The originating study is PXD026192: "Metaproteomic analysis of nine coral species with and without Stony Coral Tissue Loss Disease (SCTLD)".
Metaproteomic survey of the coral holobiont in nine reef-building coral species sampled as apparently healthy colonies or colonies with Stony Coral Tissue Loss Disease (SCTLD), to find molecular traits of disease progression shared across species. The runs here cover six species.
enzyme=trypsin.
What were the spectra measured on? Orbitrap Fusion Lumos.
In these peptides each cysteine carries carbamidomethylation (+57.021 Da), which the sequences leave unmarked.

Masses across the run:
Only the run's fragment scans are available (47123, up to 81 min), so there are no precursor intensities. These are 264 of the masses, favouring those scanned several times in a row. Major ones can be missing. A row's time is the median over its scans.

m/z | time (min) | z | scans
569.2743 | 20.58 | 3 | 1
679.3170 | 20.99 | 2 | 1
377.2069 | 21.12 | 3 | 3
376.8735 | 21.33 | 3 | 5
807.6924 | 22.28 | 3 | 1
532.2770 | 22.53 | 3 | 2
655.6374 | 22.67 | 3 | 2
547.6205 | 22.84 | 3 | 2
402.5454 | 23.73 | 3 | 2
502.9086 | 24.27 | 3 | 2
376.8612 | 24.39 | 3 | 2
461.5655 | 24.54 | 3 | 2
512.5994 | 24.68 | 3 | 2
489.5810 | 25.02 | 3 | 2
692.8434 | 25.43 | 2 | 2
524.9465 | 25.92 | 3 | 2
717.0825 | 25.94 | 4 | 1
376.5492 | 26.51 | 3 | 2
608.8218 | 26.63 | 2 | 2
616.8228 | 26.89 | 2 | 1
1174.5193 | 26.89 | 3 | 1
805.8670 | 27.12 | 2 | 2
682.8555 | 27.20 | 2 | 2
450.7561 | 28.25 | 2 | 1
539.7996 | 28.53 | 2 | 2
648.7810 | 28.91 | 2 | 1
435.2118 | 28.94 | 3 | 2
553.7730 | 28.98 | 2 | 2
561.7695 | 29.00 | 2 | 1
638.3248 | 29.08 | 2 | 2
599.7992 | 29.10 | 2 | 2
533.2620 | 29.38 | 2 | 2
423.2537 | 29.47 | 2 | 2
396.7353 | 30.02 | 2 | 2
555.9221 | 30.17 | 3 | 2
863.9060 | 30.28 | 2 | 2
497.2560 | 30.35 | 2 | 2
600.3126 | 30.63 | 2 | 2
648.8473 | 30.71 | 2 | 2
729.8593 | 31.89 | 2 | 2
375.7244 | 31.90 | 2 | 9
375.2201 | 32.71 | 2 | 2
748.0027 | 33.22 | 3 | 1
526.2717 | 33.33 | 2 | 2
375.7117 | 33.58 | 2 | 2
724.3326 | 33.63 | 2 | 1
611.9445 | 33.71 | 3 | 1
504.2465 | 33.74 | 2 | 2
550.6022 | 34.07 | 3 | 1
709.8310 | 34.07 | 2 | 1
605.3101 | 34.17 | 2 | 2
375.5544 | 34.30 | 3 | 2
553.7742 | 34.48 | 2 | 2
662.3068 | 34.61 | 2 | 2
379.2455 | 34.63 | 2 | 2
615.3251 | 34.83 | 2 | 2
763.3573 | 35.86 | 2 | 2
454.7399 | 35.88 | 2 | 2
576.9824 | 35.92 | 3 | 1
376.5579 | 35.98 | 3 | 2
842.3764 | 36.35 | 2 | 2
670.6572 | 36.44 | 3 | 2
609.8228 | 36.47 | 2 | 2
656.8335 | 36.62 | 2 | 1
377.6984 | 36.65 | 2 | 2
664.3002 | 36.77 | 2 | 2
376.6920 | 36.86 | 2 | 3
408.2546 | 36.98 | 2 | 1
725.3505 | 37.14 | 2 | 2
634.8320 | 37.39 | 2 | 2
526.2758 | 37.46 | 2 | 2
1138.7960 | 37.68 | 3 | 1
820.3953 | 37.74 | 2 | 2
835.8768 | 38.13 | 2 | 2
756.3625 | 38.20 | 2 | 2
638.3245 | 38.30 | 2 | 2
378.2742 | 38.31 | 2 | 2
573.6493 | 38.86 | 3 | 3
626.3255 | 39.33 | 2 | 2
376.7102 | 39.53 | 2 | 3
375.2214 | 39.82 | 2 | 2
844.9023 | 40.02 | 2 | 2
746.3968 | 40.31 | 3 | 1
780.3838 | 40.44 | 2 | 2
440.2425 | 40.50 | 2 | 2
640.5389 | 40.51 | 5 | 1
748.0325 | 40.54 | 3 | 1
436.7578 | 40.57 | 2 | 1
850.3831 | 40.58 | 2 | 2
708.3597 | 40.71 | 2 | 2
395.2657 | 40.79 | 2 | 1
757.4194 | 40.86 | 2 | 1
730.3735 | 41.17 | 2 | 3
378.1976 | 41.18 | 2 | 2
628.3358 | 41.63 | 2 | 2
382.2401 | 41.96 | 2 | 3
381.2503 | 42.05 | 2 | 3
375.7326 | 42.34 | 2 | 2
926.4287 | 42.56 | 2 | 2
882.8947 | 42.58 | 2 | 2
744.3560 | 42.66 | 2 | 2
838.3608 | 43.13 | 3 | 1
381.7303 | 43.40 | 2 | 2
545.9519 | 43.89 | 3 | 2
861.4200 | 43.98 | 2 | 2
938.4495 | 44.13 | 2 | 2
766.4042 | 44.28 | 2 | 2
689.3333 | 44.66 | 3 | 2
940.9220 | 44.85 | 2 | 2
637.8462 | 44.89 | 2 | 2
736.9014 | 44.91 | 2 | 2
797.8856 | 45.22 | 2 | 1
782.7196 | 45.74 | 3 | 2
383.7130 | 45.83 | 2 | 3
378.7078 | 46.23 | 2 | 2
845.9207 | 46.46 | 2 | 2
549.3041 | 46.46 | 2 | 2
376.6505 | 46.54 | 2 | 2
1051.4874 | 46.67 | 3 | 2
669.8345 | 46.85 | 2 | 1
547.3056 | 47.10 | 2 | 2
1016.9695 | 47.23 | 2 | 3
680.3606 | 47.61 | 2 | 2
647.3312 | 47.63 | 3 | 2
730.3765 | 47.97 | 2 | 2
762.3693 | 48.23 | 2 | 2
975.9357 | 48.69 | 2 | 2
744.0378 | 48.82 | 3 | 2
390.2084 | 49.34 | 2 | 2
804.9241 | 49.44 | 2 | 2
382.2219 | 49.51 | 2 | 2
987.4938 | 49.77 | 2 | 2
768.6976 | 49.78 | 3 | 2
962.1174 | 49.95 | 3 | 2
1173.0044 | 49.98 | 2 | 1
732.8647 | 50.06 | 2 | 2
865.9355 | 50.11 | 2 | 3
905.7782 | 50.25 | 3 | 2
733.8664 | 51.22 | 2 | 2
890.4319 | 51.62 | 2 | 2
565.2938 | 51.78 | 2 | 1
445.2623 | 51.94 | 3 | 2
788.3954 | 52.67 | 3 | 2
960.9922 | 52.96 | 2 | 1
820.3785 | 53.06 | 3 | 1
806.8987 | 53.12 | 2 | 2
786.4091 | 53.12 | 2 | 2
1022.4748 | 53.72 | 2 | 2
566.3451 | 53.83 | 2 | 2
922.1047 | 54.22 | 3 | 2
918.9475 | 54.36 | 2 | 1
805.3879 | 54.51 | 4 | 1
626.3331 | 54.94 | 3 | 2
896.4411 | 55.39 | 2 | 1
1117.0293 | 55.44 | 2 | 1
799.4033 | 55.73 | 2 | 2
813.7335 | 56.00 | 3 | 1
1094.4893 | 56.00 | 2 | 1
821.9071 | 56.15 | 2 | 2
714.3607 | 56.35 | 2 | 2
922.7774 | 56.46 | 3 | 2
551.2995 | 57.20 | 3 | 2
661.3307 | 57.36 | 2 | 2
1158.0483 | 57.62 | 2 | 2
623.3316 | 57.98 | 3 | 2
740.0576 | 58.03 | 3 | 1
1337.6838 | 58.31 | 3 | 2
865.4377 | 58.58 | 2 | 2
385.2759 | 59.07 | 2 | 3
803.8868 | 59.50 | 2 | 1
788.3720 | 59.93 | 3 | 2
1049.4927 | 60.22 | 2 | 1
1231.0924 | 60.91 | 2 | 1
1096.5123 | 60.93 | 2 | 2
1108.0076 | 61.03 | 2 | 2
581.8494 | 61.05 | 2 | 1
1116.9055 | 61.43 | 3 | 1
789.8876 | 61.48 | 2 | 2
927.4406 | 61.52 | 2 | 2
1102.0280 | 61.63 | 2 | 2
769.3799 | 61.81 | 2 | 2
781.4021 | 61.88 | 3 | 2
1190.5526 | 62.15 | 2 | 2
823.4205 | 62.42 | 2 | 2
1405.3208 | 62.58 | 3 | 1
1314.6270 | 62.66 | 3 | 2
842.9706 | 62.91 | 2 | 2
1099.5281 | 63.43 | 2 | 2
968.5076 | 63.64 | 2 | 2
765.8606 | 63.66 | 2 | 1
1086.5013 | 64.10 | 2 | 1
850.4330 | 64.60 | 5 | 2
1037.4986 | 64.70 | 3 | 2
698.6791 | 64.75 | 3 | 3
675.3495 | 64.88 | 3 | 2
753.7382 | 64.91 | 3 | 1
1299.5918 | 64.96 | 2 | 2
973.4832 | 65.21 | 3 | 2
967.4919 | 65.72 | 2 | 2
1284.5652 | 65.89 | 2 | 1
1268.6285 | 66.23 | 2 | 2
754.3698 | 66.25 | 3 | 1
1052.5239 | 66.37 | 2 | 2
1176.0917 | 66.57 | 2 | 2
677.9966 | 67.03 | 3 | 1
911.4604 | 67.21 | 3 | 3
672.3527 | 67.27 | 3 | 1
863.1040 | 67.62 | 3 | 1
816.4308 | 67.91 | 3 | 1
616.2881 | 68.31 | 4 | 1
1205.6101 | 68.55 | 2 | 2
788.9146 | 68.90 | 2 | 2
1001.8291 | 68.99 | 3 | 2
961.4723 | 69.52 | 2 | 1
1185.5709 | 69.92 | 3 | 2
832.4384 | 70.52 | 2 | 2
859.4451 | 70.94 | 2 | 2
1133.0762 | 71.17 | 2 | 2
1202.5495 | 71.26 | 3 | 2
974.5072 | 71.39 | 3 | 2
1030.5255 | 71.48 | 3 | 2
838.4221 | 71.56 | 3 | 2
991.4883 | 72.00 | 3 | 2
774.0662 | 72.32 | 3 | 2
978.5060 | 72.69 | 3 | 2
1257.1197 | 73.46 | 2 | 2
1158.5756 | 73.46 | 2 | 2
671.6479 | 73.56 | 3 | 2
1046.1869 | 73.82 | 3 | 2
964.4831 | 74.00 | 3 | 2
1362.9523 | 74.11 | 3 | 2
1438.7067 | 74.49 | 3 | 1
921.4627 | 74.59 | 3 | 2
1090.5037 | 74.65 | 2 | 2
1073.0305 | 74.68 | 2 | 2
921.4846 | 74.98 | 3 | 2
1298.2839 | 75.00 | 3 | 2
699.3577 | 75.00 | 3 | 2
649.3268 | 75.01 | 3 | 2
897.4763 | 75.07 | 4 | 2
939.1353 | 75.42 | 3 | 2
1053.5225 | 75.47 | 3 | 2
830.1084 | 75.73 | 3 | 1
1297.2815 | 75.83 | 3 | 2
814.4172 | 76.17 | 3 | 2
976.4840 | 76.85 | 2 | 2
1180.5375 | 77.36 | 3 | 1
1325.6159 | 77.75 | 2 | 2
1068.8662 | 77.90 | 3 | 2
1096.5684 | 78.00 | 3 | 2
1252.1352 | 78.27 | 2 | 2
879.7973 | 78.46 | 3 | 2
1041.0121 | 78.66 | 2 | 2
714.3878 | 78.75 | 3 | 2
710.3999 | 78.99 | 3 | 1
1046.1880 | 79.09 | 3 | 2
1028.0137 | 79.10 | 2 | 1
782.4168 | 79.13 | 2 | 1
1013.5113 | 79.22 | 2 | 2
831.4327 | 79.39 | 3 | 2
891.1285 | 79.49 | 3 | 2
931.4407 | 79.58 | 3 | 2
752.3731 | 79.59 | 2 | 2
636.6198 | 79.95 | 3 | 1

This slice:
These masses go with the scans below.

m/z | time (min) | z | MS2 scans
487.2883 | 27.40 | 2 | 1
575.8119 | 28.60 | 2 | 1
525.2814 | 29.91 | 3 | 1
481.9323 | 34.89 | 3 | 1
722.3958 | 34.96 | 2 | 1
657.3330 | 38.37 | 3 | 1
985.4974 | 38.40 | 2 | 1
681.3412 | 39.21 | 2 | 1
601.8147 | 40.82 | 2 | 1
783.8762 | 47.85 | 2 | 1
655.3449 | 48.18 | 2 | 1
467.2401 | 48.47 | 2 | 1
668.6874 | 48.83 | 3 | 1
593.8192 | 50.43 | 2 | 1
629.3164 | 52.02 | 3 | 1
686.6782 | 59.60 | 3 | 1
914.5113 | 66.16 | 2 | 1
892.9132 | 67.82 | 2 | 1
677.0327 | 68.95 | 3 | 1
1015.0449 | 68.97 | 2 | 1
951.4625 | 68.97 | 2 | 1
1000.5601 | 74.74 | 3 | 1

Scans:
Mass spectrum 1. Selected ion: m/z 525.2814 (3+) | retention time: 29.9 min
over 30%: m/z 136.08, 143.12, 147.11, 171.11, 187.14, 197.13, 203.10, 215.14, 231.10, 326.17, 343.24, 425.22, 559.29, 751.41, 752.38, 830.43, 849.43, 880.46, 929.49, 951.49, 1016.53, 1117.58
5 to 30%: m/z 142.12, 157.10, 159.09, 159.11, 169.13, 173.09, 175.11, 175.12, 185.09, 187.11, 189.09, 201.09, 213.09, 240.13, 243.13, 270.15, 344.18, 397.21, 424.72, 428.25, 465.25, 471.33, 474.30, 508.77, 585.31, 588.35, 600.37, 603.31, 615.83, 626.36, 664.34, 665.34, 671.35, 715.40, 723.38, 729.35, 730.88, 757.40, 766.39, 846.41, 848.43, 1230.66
Peak labels:
147.11,y(1)
159.11,int SV-CO
187.11,int SV
187.14,a(2)
189.09,int TS
197.13,b(2)-H2O
203.10,int TE-CO
213.09,int TE-H2O
215.14,b(2)
231.10,int TE
243.13,int EI
326.17,b(3)-H2O
343.24,y(3)
344.18,b(3)
465.25,y(8)++
471.33,y(4)
508.77,y(9)++
559.29,y(10)++
600.37,y(5)
615.83,y(11)++
671.35,y(12)-H2O++
715.40,y(6)
730.88,y(13)++
830.43,y(7)
929.49,y(8)
1016.53,y(9)
1117.58,y(10)
1230.66,y(11)
Sequence: ITEITSVDDEKPVK 0.99

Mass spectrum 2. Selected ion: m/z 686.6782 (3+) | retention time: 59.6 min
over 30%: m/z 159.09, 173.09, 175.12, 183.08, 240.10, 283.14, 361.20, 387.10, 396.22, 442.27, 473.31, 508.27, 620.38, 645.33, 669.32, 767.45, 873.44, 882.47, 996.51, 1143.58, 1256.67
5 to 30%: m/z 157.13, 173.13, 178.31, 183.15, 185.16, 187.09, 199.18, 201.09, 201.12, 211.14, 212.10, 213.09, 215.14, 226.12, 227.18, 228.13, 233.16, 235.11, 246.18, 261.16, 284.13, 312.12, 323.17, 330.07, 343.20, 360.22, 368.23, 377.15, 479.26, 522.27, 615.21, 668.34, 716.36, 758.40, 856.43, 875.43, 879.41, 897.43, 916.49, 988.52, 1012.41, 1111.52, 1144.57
Peak labels:
173.09,a(2)
183.08,b(2)-H2O
201.09,b(2)
246.18,y(2)
312.12,b(3)-H2O
343.20,y(3)-NH3
360.22,y(3)
377.15,int FND
473.31,y(4)
522.27,int FFLN
620.38,y(5)
767.45,y(6)
856.43,y(14)-NH3++
882.47,y(7)
897.43,b(8)-H2O
996.51,y(8)
1143.58,y(9)
1256.67,y(10)
Sequence: EAEQTDKLFNDFFLNVK 0.99

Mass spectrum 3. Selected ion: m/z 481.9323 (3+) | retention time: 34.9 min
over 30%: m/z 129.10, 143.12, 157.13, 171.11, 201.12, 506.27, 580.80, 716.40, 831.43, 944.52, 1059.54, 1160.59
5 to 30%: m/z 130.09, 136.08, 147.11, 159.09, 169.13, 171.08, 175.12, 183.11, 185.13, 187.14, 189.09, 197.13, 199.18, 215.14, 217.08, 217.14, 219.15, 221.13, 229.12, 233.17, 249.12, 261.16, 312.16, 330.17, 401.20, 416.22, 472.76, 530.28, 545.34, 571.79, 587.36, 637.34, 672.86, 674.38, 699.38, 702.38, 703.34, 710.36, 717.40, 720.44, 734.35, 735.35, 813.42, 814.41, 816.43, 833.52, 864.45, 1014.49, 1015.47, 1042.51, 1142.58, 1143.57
Peak labels:
129.10,y(1)-H2O
130.09,y(1)-NH3
143.12,a(2)
147.11,y(1)
157.13,int AI-CO
171.11,b(2)
185.13,int AI
187.14,int IT-CO
189.09,int TD-CO
197.13,int IT-H2O
201.12,int DI-CO
215.14,int IT
217.08,int TD
229.12,int DI
261.16,y(2)
312.16,int ITD-H2O
330.17,int ITD
401.20,int AITD
416.22,y(7)++
472.76,y(8)++
530.28,y(9)++
571.79,y(10)-H2O++
580.80,y(10)++
587.36,y(5)
637.34,y(11)++
672.86,y(12)++
699.38,y(6)-NH3
716.40,y(6)
813.42,y(7)-H2O
814.41,y(7)-NH3
831.43,y(7)
944.52,y(8)
1042.51,y(9)-NH3
1059.54,y(9)
1142.58,y(10)-H2O
1143.57,y(10)-NH3
1160.59,y(10)
Sequence: VAITDIDEGRLNK 0.99

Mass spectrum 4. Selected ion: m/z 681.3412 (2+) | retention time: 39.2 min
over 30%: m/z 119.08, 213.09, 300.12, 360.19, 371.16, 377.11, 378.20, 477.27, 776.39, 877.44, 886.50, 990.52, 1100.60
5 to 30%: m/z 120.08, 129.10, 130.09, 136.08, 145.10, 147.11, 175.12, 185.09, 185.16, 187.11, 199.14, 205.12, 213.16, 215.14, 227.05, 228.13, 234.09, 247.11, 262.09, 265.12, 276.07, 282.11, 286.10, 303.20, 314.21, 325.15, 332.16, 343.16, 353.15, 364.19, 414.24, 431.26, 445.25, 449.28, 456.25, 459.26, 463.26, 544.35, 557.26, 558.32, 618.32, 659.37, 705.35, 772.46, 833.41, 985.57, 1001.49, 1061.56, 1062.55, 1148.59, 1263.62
Peak labels:
129.10,y(1)-H2O
130.09,y(1)-NH3
147.11,y(1)
234.09,a(2)
262.09,b(2)
303.20,y(3)
343.16,int NLD
377.11,b(3)
414.24,y(4)-NH3
431.26,y(4)
456.25,int NLDI
544.35,y(5)
659.37,y(6)
772.46,y(7)
886.50,y(8)
985.57,y(9)
1100.60,y(10)
Sequence: TCDVNLDIQGVK 0.99

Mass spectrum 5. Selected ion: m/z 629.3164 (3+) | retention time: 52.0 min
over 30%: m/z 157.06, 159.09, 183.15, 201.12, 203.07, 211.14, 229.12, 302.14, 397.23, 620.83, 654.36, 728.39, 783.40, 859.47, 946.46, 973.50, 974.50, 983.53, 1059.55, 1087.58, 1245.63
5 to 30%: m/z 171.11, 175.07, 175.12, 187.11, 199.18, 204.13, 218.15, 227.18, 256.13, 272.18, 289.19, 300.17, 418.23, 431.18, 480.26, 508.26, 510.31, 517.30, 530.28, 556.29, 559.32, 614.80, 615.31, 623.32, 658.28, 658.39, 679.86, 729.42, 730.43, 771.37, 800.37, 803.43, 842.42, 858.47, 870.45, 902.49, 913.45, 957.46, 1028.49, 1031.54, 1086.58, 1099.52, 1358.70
Peak labels:
159.09,imm(W)
175.07,a(2)
183.15,int PL-CO
201.12,y(2)-NH3
203.07,b(2)
211.14,int PL
218.15,y(2)
229.12,int VE
272.18,int LW-CO
289.19,y(3)
300.17,int LW
302.14,b(3)
397.23,int PLW
418.23,y(4)
431.18,b(4)
510.31,int PLWL
517.30,y(5)
530.28,y(9)++
614.80,y(10)-NH3++
615.31,y(10)-NH3++ isotope
623.32,y(10)++
654.36,y(6)
679.86,y(11)++
728.39,y(12)++
783.40,y(7)
946.46,y(8)
1059.55,y(9)
1245.63,y(10)
1358.70,y(11)
Sequence: SDVEPLWLYEHVEAAK 0.99

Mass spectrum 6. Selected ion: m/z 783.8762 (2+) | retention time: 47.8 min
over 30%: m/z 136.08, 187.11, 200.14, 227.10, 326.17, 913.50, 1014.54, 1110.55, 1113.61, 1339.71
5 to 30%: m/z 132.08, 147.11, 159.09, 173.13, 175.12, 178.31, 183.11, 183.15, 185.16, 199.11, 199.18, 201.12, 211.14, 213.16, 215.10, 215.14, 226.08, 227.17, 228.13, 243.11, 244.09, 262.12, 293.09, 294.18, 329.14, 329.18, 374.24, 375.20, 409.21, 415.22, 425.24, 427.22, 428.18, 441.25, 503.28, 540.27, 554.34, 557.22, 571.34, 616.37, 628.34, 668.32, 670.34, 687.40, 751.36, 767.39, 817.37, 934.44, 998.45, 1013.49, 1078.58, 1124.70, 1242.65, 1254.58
Peak labels:
147.11,y(1)
187.11,a(2)
215.10,b(2)
294.18,y(2)
329.14,b(3)
441.25,y(3)
554.34,y(4)
1013.49,y(8)
1110.55,y(9)
Sequence: DVNQPSNEELFFK 0.99
Probably mixed in: NLPEVTPEALEQVK/2 at m/z 783.92, with b(2) 228.13, y(3) 374.24, y(4) 503.28, y(6) 687.40, y(8) 913.50, y(9) 1014.54, y(10) 1113.61, y(11) 1242.65, y(12) 1339.71

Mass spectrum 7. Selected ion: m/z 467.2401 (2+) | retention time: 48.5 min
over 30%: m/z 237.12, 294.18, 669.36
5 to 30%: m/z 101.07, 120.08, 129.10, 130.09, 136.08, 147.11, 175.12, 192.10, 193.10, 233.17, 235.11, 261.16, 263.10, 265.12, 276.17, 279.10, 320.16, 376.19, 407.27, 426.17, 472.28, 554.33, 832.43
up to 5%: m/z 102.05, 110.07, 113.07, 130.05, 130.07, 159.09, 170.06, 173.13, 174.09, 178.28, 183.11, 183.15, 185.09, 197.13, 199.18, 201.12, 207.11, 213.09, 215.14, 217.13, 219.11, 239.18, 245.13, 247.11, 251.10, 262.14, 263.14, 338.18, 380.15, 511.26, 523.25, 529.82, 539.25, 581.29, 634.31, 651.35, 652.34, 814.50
Peak labels:
120.08,imm(F)
129.10,y(1)-H2O
130.09,y(1)-NH3
136.08,imm(Y)
147.11,y(1)
233.17,int FL-CO
235.11,int DF-CO
237.12,a(2)
247.11,b(2)-H2O
251.10,int YD-CO
261.16,int FL
263.10,int DF
265.12,b(2)
276.17,y(2)-H2O
279.10,int YD
294.18,y(2)
376.19,int DFL
380.15,b(3)
407.27,y(3)
426.17,int YDF
523.25,int DFLF
539.25,int YDFL
554.33,y(4)
651.35,y(5)-H2O
652.34,y(5)-NH3
669.36,y(5)
832.43,y(6)
Sequence: TYDFLFK 0.99

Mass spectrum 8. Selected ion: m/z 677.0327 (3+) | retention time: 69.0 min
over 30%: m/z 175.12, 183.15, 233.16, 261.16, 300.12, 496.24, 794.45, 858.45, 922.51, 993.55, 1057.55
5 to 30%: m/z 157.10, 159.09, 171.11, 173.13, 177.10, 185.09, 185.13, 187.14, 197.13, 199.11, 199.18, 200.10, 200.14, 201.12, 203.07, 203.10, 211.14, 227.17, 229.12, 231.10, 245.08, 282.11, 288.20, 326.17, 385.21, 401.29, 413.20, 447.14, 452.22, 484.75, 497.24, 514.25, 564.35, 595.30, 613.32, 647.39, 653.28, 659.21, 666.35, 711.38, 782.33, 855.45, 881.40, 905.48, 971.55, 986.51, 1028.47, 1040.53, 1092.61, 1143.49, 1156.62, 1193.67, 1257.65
Peak labels:
175.12,y(1)
233.16,a(2)
261.16,b(2)
282.11,int PSD-H2O
288.20,y(2)
300.12,int PSD
401.29,y(3)
413.20,int PSDL
514.25,int PSDLT
564.35,y(4)
613.32,int PSDLTV
647.39,y(5)-CH4SO
711.38,y(5)
794.45,y(6)-CH4SO
858.45,y(6)
922.51,y(7)-CH4SO
986.51,y(7)
993.55,y(8)-CH4SO
1040.53,y(8)-NH3
1057.55,y(8)
1092.61,y(9)-CH4SO
1156.62,y(9)
1193.67,y(10)-CH4SO
1257.65,y(10)
Sequence: FLVPSDLTVAQFM(ox)YIIR 0.99

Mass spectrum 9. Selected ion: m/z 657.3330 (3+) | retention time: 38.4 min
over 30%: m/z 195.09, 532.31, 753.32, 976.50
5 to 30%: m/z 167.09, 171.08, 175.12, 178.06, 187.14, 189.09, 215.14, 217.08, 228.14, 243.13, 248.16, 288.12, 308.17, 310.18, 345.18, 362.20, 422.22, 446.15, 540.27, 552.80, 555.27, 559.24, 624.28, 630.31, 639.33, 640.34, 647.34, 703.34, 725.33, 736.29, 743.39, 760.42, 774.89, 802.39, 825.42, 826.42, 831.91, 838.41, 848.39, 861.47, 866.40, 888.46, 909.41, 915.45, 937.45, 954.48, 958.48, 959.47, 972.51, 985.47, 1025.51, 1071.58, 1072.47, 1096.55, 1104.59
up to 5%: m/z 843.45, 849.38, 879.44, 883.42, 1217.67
Peak labels:
167.09,a(2)
187.14,int TI-CO
189.09,int DT-CO
195.09,b(2)
215.14,int TI
217.08,int DT
228.14,int IN
243.13,int EI
248.16,y(2)
308.17,b(3)
345.18,y(3)-NH3
362.20,y(3)
422.22,b(4)
446.15,int NSDE
532.31,y(5)
552.80,y(10)++
555.27,b(10)++
624.28,b(6)
630.31,y(6)-NH3
647.34,y(6)
736.29,b(7)-NH3
743.39,y(7)-NH3
753.32,b(7)
760.42,y(7)
774.89,y(14)++
831.91,y(15)++
838.41,a(8)
843.45,y(8)-H2O
848.39,b(8)-H2O
849.38,b(8)-NH3
861.47,y(8)
866.40,b(8)
879.44,y(16)-H2O++
888.46,y(16)++
958.48,y(9)-H2O
959.47,y(9)-NH3
976.50,y(9)
1104.59,y(10)
1217.67,y(11)
Sequence: GHINSDEIKDTIDGLNTK 0.99

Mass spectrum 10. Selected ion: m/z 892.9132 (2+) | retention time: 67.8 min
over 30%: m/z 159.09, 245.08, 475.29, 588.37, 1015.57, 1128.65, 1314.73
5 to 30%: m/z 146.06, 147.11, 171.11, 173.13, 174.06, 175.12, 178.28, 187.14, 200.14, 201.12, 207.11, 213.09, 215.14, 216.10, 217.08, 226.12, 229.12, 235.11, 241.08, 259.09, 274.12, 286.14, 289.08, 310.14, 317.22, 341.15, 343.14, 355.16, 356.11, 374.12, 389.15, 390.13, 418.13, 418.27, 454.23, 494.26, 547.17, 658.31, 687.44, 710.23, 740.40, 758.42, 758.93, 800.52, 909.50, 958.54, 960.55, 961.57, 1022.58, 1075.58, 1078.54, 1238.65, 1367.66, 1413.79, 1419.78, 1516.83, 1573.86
Peak labels:
146.06,a(1)
147.11,y(1)
174.06,b(1)
216.10,int GTG
289.08,b(2)
317.22,y(3)
356.11,int DEE-H2O
374.12,int DEE
389.15,int DCI
390.13,a(3)
418.13,b(3)
418.27,y(4)
475.29,y(5)
547.17,b(4)
588.37,y(6)
687.44,y(7)
710.23,b(5)
800.52,y(8)
960.55,y(9)
1075.58,y(10)
1238.65,y(11)
Sequence: (ac)-MDEEYDCIVLGTGLK 0.99

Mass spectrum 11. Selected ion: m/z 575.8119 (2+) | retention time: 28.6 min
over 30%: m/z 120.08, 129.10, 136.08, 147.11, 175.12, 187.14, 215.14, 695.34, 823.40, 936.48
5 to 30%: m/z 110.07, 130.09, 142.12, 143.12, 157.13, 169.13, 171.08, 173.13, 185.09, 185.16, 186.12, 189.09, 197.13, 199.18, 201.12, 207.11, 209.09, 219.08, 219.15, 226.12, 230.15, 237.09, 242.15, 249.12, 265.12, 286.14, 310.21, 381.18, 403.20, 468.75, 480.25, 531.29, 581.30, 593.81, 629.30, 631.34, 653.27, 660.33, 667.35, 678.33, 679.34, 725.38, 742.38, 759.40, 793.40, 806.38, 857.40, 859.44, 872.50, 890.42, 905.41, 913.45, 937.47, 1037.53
Peak labels:
129.10,y(1)-H2O
130.09,y(1)-NH3
147.11,y(1)
187.14,a(2)
197.13,b(2)-H2O
215.14,b(2)
310.21,b(3)-H2O
381.18,y(3)
403.20,y(7)-H2O++
468.75,y(8)++
480.25,y(4)
581.30,y(5)
631.34,y(6)-CH4SO
695.34,y(6)
759.40,y(7)-CH4SO
806.38,y(7)-NH3
823.40,y(7)
936.48,y(8)
1037.53,y(9)
Sequence: LTLQNTVM(ox)SK 0.99

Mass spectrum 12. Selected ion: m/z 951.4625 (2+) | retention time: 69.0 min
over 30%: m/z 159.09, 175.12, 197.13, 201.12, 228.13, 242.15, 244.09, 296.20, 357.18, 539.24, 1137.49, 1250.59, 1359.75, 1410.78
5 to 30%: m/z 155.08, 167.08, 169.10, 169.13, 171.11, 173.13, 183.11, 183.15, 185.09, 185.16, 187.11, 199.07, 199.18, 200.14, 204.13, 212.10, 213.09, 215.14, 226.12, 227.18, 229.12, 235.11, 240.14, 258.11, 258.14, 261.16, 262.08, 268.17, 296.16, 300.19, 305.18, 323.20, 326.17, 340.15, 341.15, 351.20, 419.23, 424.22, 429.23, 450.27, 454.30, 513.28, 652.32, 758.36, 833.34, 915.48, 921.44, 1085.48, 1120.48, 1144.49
Peak labels:
155.08,a(2)
187.11,y(2)-NH3
204.13,y(2)
268.17,a(3)
296.16,b(3)
305.18,y(3)
357.18,int LQD
424.22,b(4)
429.23,int DLLS
513.28,y(5)
539.24,b(5)
652.32,b(6)
758.36,y(7)
921.44,y(8)
1120.48,y(10)-NH3
1137.49,y(10)
1250.59,y(11)
Sequence: (pyro)-QALQDLLSEYMNHATGK 0.99

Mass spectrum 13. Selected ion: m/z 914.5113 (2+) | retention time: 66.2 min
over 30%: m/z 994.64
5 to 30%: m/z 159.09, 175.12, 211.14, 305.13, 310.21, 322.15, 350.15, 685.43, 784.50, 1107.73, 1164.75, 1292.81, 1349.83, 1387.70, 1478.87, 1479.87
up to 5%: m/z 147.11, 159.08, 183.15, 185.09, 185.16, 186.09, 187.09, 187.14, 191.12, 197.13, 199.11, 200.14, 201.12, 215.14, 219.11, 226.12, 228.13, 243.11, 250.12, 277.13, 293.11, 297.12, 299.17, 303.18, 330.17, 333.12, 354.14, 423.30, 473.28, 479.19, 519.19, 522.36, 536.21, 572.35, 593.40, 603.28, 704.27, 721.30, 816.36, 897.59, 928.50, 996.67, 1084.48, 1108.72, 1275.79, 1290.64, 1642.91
Peak labels:
159.09,imm(W)
175.12,y(1)
183.15,int IP-CO
186.09,int GQ
197.13,int PV
211.14,int IP
228.13,int VAG
243.11,int GQG
293.11,int YE
299.17,int QGI
303.18,y(3)
310.21,int IPV
322.15,a(2)
350.15,b(2)
473.28,y(5)
479.19,b(3)
522.36,int PVVII
536.21,b(4)
593.40,int PVVIIA
704.27,b(6)-NH3
721.30,b(6)
816.36,b(7)-H2O
897.59,y(9)
994.64,y(10)
1107.73,y(11)
1164.75,y(12)
1275.79,y(13)-NH3
1292.81,y(13)
1349.83,y(14)
1478.87,y(15)
1479.87,y(15) isotope
Sequence: WYEGQGIPVVIIAVAGR 0.98

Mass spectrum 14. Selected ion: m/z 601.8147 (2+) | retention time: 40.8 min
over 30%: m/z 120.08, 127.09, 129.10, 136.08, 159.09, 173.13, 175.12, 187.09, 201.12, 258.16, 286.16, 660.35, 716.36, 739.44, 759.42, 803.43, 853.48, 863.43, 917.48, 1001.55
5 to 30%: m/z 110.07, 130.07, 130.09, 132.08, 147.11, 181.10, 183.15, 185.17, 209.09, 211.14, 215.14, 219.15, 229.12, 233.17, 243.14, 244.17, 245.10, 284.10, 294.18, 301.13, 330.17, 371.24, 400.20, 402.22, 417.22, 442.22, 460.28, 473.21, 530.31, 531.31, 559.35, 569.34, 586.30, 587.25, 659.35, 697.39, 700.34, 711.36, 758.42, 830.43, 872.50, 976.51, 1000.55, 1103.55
Peak labels:
129.10,y(1)-H2O
130.09,y(1)-NH3
147.11,y(1)
159.09,imm(W)
201.12,y(2)-NH3
258.16,a(2)
286.16,b(2)
400.20,b(3)
402.22,y(7)++
460.28,y(4)
473.21,int PM(ox)VE
559.35,y(5)
586.30,int PM(ox)VEL
739.44,y(7)-CH4SO
803.43,y(7)
853.48,y(8)-CH4SO
917.48,y(8)
Sequence: VWNPM(ox)VELAK 0.99

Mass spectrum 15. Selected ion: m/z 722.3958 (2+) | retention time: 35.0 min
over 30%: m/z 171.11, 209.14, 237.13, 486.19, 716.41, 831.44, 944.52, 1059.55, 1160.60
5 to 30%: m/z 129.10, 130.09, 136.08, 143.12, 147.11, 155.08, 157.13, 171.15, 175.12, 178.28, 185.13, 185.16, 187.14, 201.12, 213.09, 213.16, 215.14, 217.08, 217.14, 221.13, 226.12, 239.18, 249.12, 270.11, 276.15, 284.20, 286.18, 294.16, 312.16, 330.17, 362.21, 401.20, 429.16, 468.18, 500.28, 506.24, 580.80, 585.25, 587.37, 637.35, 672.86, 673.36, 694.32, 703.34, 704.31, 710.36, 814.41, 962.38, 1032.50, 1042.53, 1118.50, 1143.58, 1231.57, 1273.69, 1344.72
The same neutral mass as scan 3, at another charge and at about the same time. The peaks in common include scan 3's y(6), y(7), y(8), y(9), y(10), y(10)++, y(11)++ and y(12)++.
Peak labels:
129.10,y(1)-H2O
130.09,y(1)-NH3
143.12,a(2)
147.11,y(1)
157.13,int AI-CO
171.11,b(2)
185.13,int AI
187.14,int IT-CO
215.14,int IT
217.08,int TD
284.20,b(3)
286.18,int AIT
312.16,int ITD-H2O
330.17,int ITD
500.28,b(5)
580.80,y(10)++
587.37,y(5)
637.35,y(11)++
672.86,y(12)++
673.36,y(12)++ isotope
716.41,y(6)
814.41,y(7)-NH3
831.44,y(7)
944.52,y(8)
1042.53,y(9)-NH3
1059.55,y(9)
1143.58,y(10)-NH3
1160.60,y(10)
1273.69,y(11)
1344.72,y(12)
Sequence: VAITDIDEGRLNK 0.99

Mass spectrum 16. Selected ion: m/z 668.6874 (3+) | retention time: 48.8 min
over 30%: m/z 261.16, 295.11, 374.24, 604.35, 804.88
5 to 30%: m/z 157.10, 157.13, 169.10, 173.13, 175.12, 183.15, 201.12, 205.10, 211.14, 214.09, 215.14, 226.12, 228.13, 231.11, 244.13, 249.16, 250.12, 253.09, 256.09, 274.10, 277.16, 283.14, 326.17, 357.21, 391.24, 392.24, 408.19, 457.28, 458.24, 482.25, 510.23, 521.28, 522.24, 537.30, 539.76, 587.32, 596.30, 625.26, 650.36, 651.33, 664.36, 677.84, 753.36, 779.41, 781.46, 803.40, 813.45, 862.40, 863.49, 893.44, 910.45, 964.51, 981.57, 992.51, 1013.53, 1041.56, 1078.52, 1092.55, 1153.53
Peak labels:
244.13,y(2)-NH3
256.09,b(3)-H2O
261.16,y(2)
274.10,b(3)
326.17,int PLD
357.21,y(3)-NH3
374.24,y(3)
482.25,b(9)++
510.23,b(5)
537.30,y(4)
539.76,b(10)++
596.30,b(11)++
625.26,b(6)
677.84,b(12)++
753.36,b(7)
813.45,y(6)
1041.56,y(8)
1078.52,b(10)
Sequence: DGTVHDKPLDIYLYLNK 0.99

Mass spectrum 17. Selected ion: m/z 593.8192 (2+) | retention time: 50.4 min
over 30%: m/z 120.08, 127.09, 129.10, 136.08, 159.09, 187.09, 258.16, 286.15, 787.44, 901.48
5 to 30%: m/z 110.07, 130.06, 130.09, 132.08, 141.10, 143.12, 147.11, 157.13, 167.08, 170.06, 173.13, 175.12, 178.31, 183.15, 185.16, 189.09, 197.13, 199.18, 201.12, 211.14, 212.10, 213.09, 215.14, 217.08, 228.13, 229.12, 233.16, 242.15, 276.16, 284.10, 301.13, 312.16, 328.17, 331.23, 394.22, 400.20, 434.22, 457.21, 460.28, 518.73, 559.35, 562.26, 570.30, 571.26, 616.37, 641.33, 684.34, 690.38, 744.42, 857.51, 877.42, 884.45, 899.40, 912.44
Against scan 14, this peptide measures about 15.99 Da lighter. Recurring here: scan 14's b(2), b(3), y(1), y(4) and y(5). Shifted by that mass, divided by the ion's charge: scan 14's y(7) to 787.44, y(7)++ to 394.22, y(8) to 901.48.
Peak labels:
129.10,y(1)-H2O
130.09,y(1)-NH3
147.11,y(1)
159.09,imm(W)
201.12,y(2)-NH3
258.16,a(2)
286.15,b(2)
328.17,int PMV
331.23,y(3)
394.22,y(7)++
400.20,b(3)
457.21,int PMVE
460.28,y(4)
559.35,y(5)
570.30,int PMVEL
641.33,int PMVELA
690.38,y(6)
787.44,y(7)
884.45,y(8)-NH3
901.48,y(8)
Sequence: VWNPMVELAK 0.99

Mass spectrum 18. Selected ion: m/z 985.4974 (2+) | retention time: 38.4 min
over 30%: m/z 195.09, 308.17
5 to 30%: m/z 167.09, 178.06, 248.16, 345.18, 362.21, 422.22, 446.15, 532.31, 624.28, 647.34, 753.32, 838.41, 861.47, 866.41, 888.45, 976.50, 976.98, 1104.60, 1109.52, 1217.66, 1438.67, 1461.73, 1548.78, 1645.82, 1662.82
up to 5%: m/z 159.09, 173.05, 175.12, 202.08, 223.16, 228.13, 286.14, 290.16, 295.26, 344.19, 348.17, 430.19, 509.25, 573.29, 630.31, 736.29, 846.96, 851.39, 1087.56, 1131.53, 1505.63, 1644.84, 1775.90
Same neutral mass as scan 9, at another charge and at about the same time. The peaks in common include scan 9's y(3), y(5), y(6), y(8), y(9), y(10), y(11) and y(16)++.
Peak labels:
167.09,a(2)
173.05,int DG
195.09,b(2)
202.08,int NS
228.13,int IN
248.16,y(2)
286.14,int IDG
290.16,b(3)-H2O
308.17,b(3)
344.19,y(3)-H2O
345.18,y(3)-NH3
362.21,y(3)
422.22,b(4)
430.19,int INSD
509.25,b(5)
532.31,y(5)
624.28,b(6)
630.31,y(6)-NH3
647.34,y(6)
736.29,b(7)-NH3
753.32,b(7)
838.41,a(8)
861.47,y(8)
866.41,b(8)
888.45,y(16)++
976.50,y(9)
976.98,p-NH3++
1087.56,y(10)-NH3
1104.60,y(10)
1109.52,b(10)
1217.66,y(11)
1438.67,b(13)
1461.73,y(13)
1548.78,y(14)
1645.82,y(15)-NH3
1662.82,y(15)
1775.90,y(16)
Sequence: GHINSDEIKDTIDGLNTK 0.99

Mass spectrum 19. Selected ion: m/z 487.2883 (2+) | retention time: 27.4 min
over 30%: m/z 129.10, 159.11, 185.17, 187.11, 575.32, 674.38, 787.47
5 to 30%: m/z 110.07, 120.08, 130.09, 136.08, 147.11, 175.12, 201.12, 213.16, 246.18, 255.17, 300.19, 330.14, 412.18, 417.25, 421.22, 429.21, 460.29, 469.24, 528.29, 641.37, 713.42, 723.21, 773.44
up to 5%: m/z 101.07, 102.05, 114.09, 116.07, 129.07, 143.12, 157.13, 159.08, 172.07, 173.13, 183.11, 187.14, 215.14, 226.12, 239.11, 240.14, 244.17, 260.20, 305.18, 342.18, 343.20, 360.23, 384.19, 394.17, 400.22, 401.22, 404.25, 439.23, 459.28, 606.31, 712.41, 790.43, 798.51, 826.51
Peak labels:
101.07,int AG-CO
129.07,int AG
129.10,y(1)-H2O
130.09,y(1)-NH3
147.11,y(1)
159.08,int SA
159.11,a(2)
172.07,int GN
185.17,int VL-CO
187.11,b(2)
213.16,int VL
246.18,y(2)
300.19,b(3)
330.14,int SAGN
342.18,int AGNV
343.20,y(3)-NH3
360.23,y(3)
400.22,y(4)-NH3
417.25,y(4)
575.32,y(6)
674.38,y(7)
787.47,y(8)
Sequence: SVLVSAGNVK 0.95

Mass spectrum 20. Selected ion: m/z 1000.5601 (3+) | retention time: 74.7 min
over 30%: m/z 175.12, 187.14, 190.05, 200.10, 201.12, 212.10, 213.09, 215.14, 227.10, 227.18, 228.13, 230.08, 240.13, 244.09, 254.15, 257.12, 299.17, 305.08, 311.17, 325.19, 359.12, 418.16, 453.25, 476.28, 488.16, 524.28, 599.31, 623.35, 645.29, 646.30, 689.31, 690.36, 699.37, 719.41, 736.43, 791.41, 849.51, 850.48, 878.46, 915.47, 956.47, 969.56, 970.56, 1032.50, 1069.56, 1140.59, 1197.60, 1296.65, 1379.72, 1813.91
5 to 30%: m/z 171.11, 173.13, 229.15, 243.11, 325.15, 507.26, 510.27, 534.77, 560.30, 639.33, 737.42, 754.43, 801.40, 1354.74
Peak labels:
228.13,int AGV
229.15,y(2)
230.08,b(2)
243.11,int QGG
257.12,int AQG
299.17,int QAV
325.19,int LPN
359.12,b(3)
453.25,int PNIQ
488.16,b(4)
524.28,int PNIQA
599.31,b(11)++
623.35,int PNIQAV
690.36,b(13)-H2O++
699.37,b(13)++
791.41,b(15)++
956.47,b(8)
1069.56,b(9)
1140.59,b(10)
1197.60,b(11)
1379.72,b(13)-H2O
Sequence: NDEELNKLLAGVTIAQGGVLPNIQAVLLP 0.90

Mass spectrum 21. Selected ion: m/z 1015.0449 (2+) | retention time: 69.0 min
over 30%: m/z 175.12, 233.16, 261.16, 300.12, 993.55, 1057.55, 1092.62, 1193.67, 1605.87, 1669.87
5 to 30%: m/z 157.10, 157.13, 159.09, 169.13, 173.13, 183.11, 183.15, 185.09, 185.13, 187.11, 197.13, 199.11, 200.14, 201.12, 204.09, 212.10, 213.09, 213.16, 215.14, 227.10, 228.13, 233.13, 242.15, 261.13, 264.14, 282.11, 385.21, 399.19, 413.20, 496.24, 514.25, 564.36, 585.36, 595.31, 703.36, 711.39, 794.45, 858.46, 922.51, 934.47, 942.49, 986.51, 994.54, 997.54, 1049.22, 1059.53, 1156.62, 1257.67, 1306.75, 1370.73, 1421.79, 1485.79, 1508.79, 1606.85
Same neutral mass as scan 8, at another charge and at about the same time. The peaks in common include scan 8's y(1), y(4), y(5), y(6), y(7), y(8), y(9) and y(10).
Peak labels:
175.12,y(1)
233.16,a(2)
261.16,b(2)
282.11,int PSD-H2O
300.12,int PSD
399.19,int VPSD
413.20,int PSDL
514.25,int PSDLT
564.36,y(4)
711.39,y(5)
858.46,y(6)
922.51,y(7)-CH4SO
986.51,y(7)
993.55,y(8)-CH4SO
1057.55,y(8)
1092.62,y(9)-CH4SO
1156.62,y(9)
1193.67,y(10)-CH4SO
1257.67,y(10)
1306.75,y(11)-CH4SO
1370.73,y(11)
1421.79,y(12)-CH4SO
1485.79,y(12)
1605.87,y(14)-CH4SO
1669.87,y(14)
Sequence: FLVPSDLTVAQFM(ox)YIIR 0.99

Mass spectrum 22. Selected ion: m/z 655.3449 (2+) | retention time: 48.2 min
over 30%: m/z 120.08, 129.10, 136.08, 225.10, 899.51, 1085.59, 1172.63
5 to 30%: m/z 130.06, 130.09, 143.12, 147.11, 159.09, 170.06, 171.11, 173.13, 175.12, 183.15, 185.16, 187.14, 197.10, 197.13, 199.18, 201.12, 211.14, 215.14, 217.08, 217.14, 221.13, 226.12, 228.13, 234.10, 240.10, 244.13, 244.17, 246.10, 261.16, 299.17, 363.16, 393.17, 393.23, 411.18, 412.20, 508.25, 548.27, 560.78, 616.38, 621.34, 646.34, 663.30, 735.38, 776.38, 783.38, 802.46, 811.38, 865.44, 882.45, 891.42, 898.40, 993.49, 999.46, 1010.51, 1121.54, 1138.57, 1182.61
Peak labels:
159.09,imm(W)
175.12,y(1)
197.10,a(2)
225.10,b(2)
393.17,b(3)-H2O
411.18,b(3)
412.20,int PWQ
616.38,y(5)
646.34,p-H2O++
802.46,y(6)
899.51,y(7)
1085.59,y(8)
1172.63,y(9)
Sequence: HSWPWQISLR 0.99

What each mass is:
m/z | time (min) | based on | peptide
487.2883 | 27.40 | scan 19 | SVLVSAGNVK
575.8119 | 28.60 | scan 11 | LTLQNTVM(ox)SK
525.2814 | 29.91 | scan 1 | ITEITSVDDEKPVK
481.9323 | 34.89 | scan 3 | VAITDIDEGRLNK
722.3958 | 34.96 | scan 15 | VAITDIDEGRLNK
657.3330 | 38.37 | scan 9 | GHINSDEIKDTIDGLNTK
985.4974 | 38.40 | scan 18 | GHINSDEIKDTIDGLNTK
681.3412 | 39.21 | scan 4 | TCDVNLDIQGVK
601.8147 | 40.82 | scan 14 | VWNPM(ox)VELAK
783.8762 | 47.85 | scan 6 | DVNQPSNEELFFK
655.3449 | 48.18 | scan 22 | HSWPWQISLR
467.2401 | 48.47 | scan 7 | TYDFLFK
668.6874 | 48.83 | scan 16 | DGTVHDKPLDIYLYLNK
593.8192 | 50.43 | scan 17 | VWNPMVELAK
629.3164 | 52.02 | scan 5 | SDVEPLWLYEHVEAAK
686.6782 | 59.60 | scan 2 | EAEQTDKLFNDFFLNVK
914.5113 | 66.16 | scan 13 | WYEGQGIPVVIIAVAGR
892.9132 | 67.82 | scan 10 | (ac)-MDEEYDCIVLGTGLK
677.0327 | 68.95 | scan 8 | FLVPSDLTVAQFM(ox)YIIR
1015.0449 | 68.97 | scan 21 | FLVPSDLTVAQFM(ox)YIIR
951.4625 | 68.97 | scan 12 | (pyro)-QALQDLLSEYMNHATGK
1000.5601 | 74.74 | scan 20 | NDEELNKLLAGVTIAQGGVLPNIQAVLLP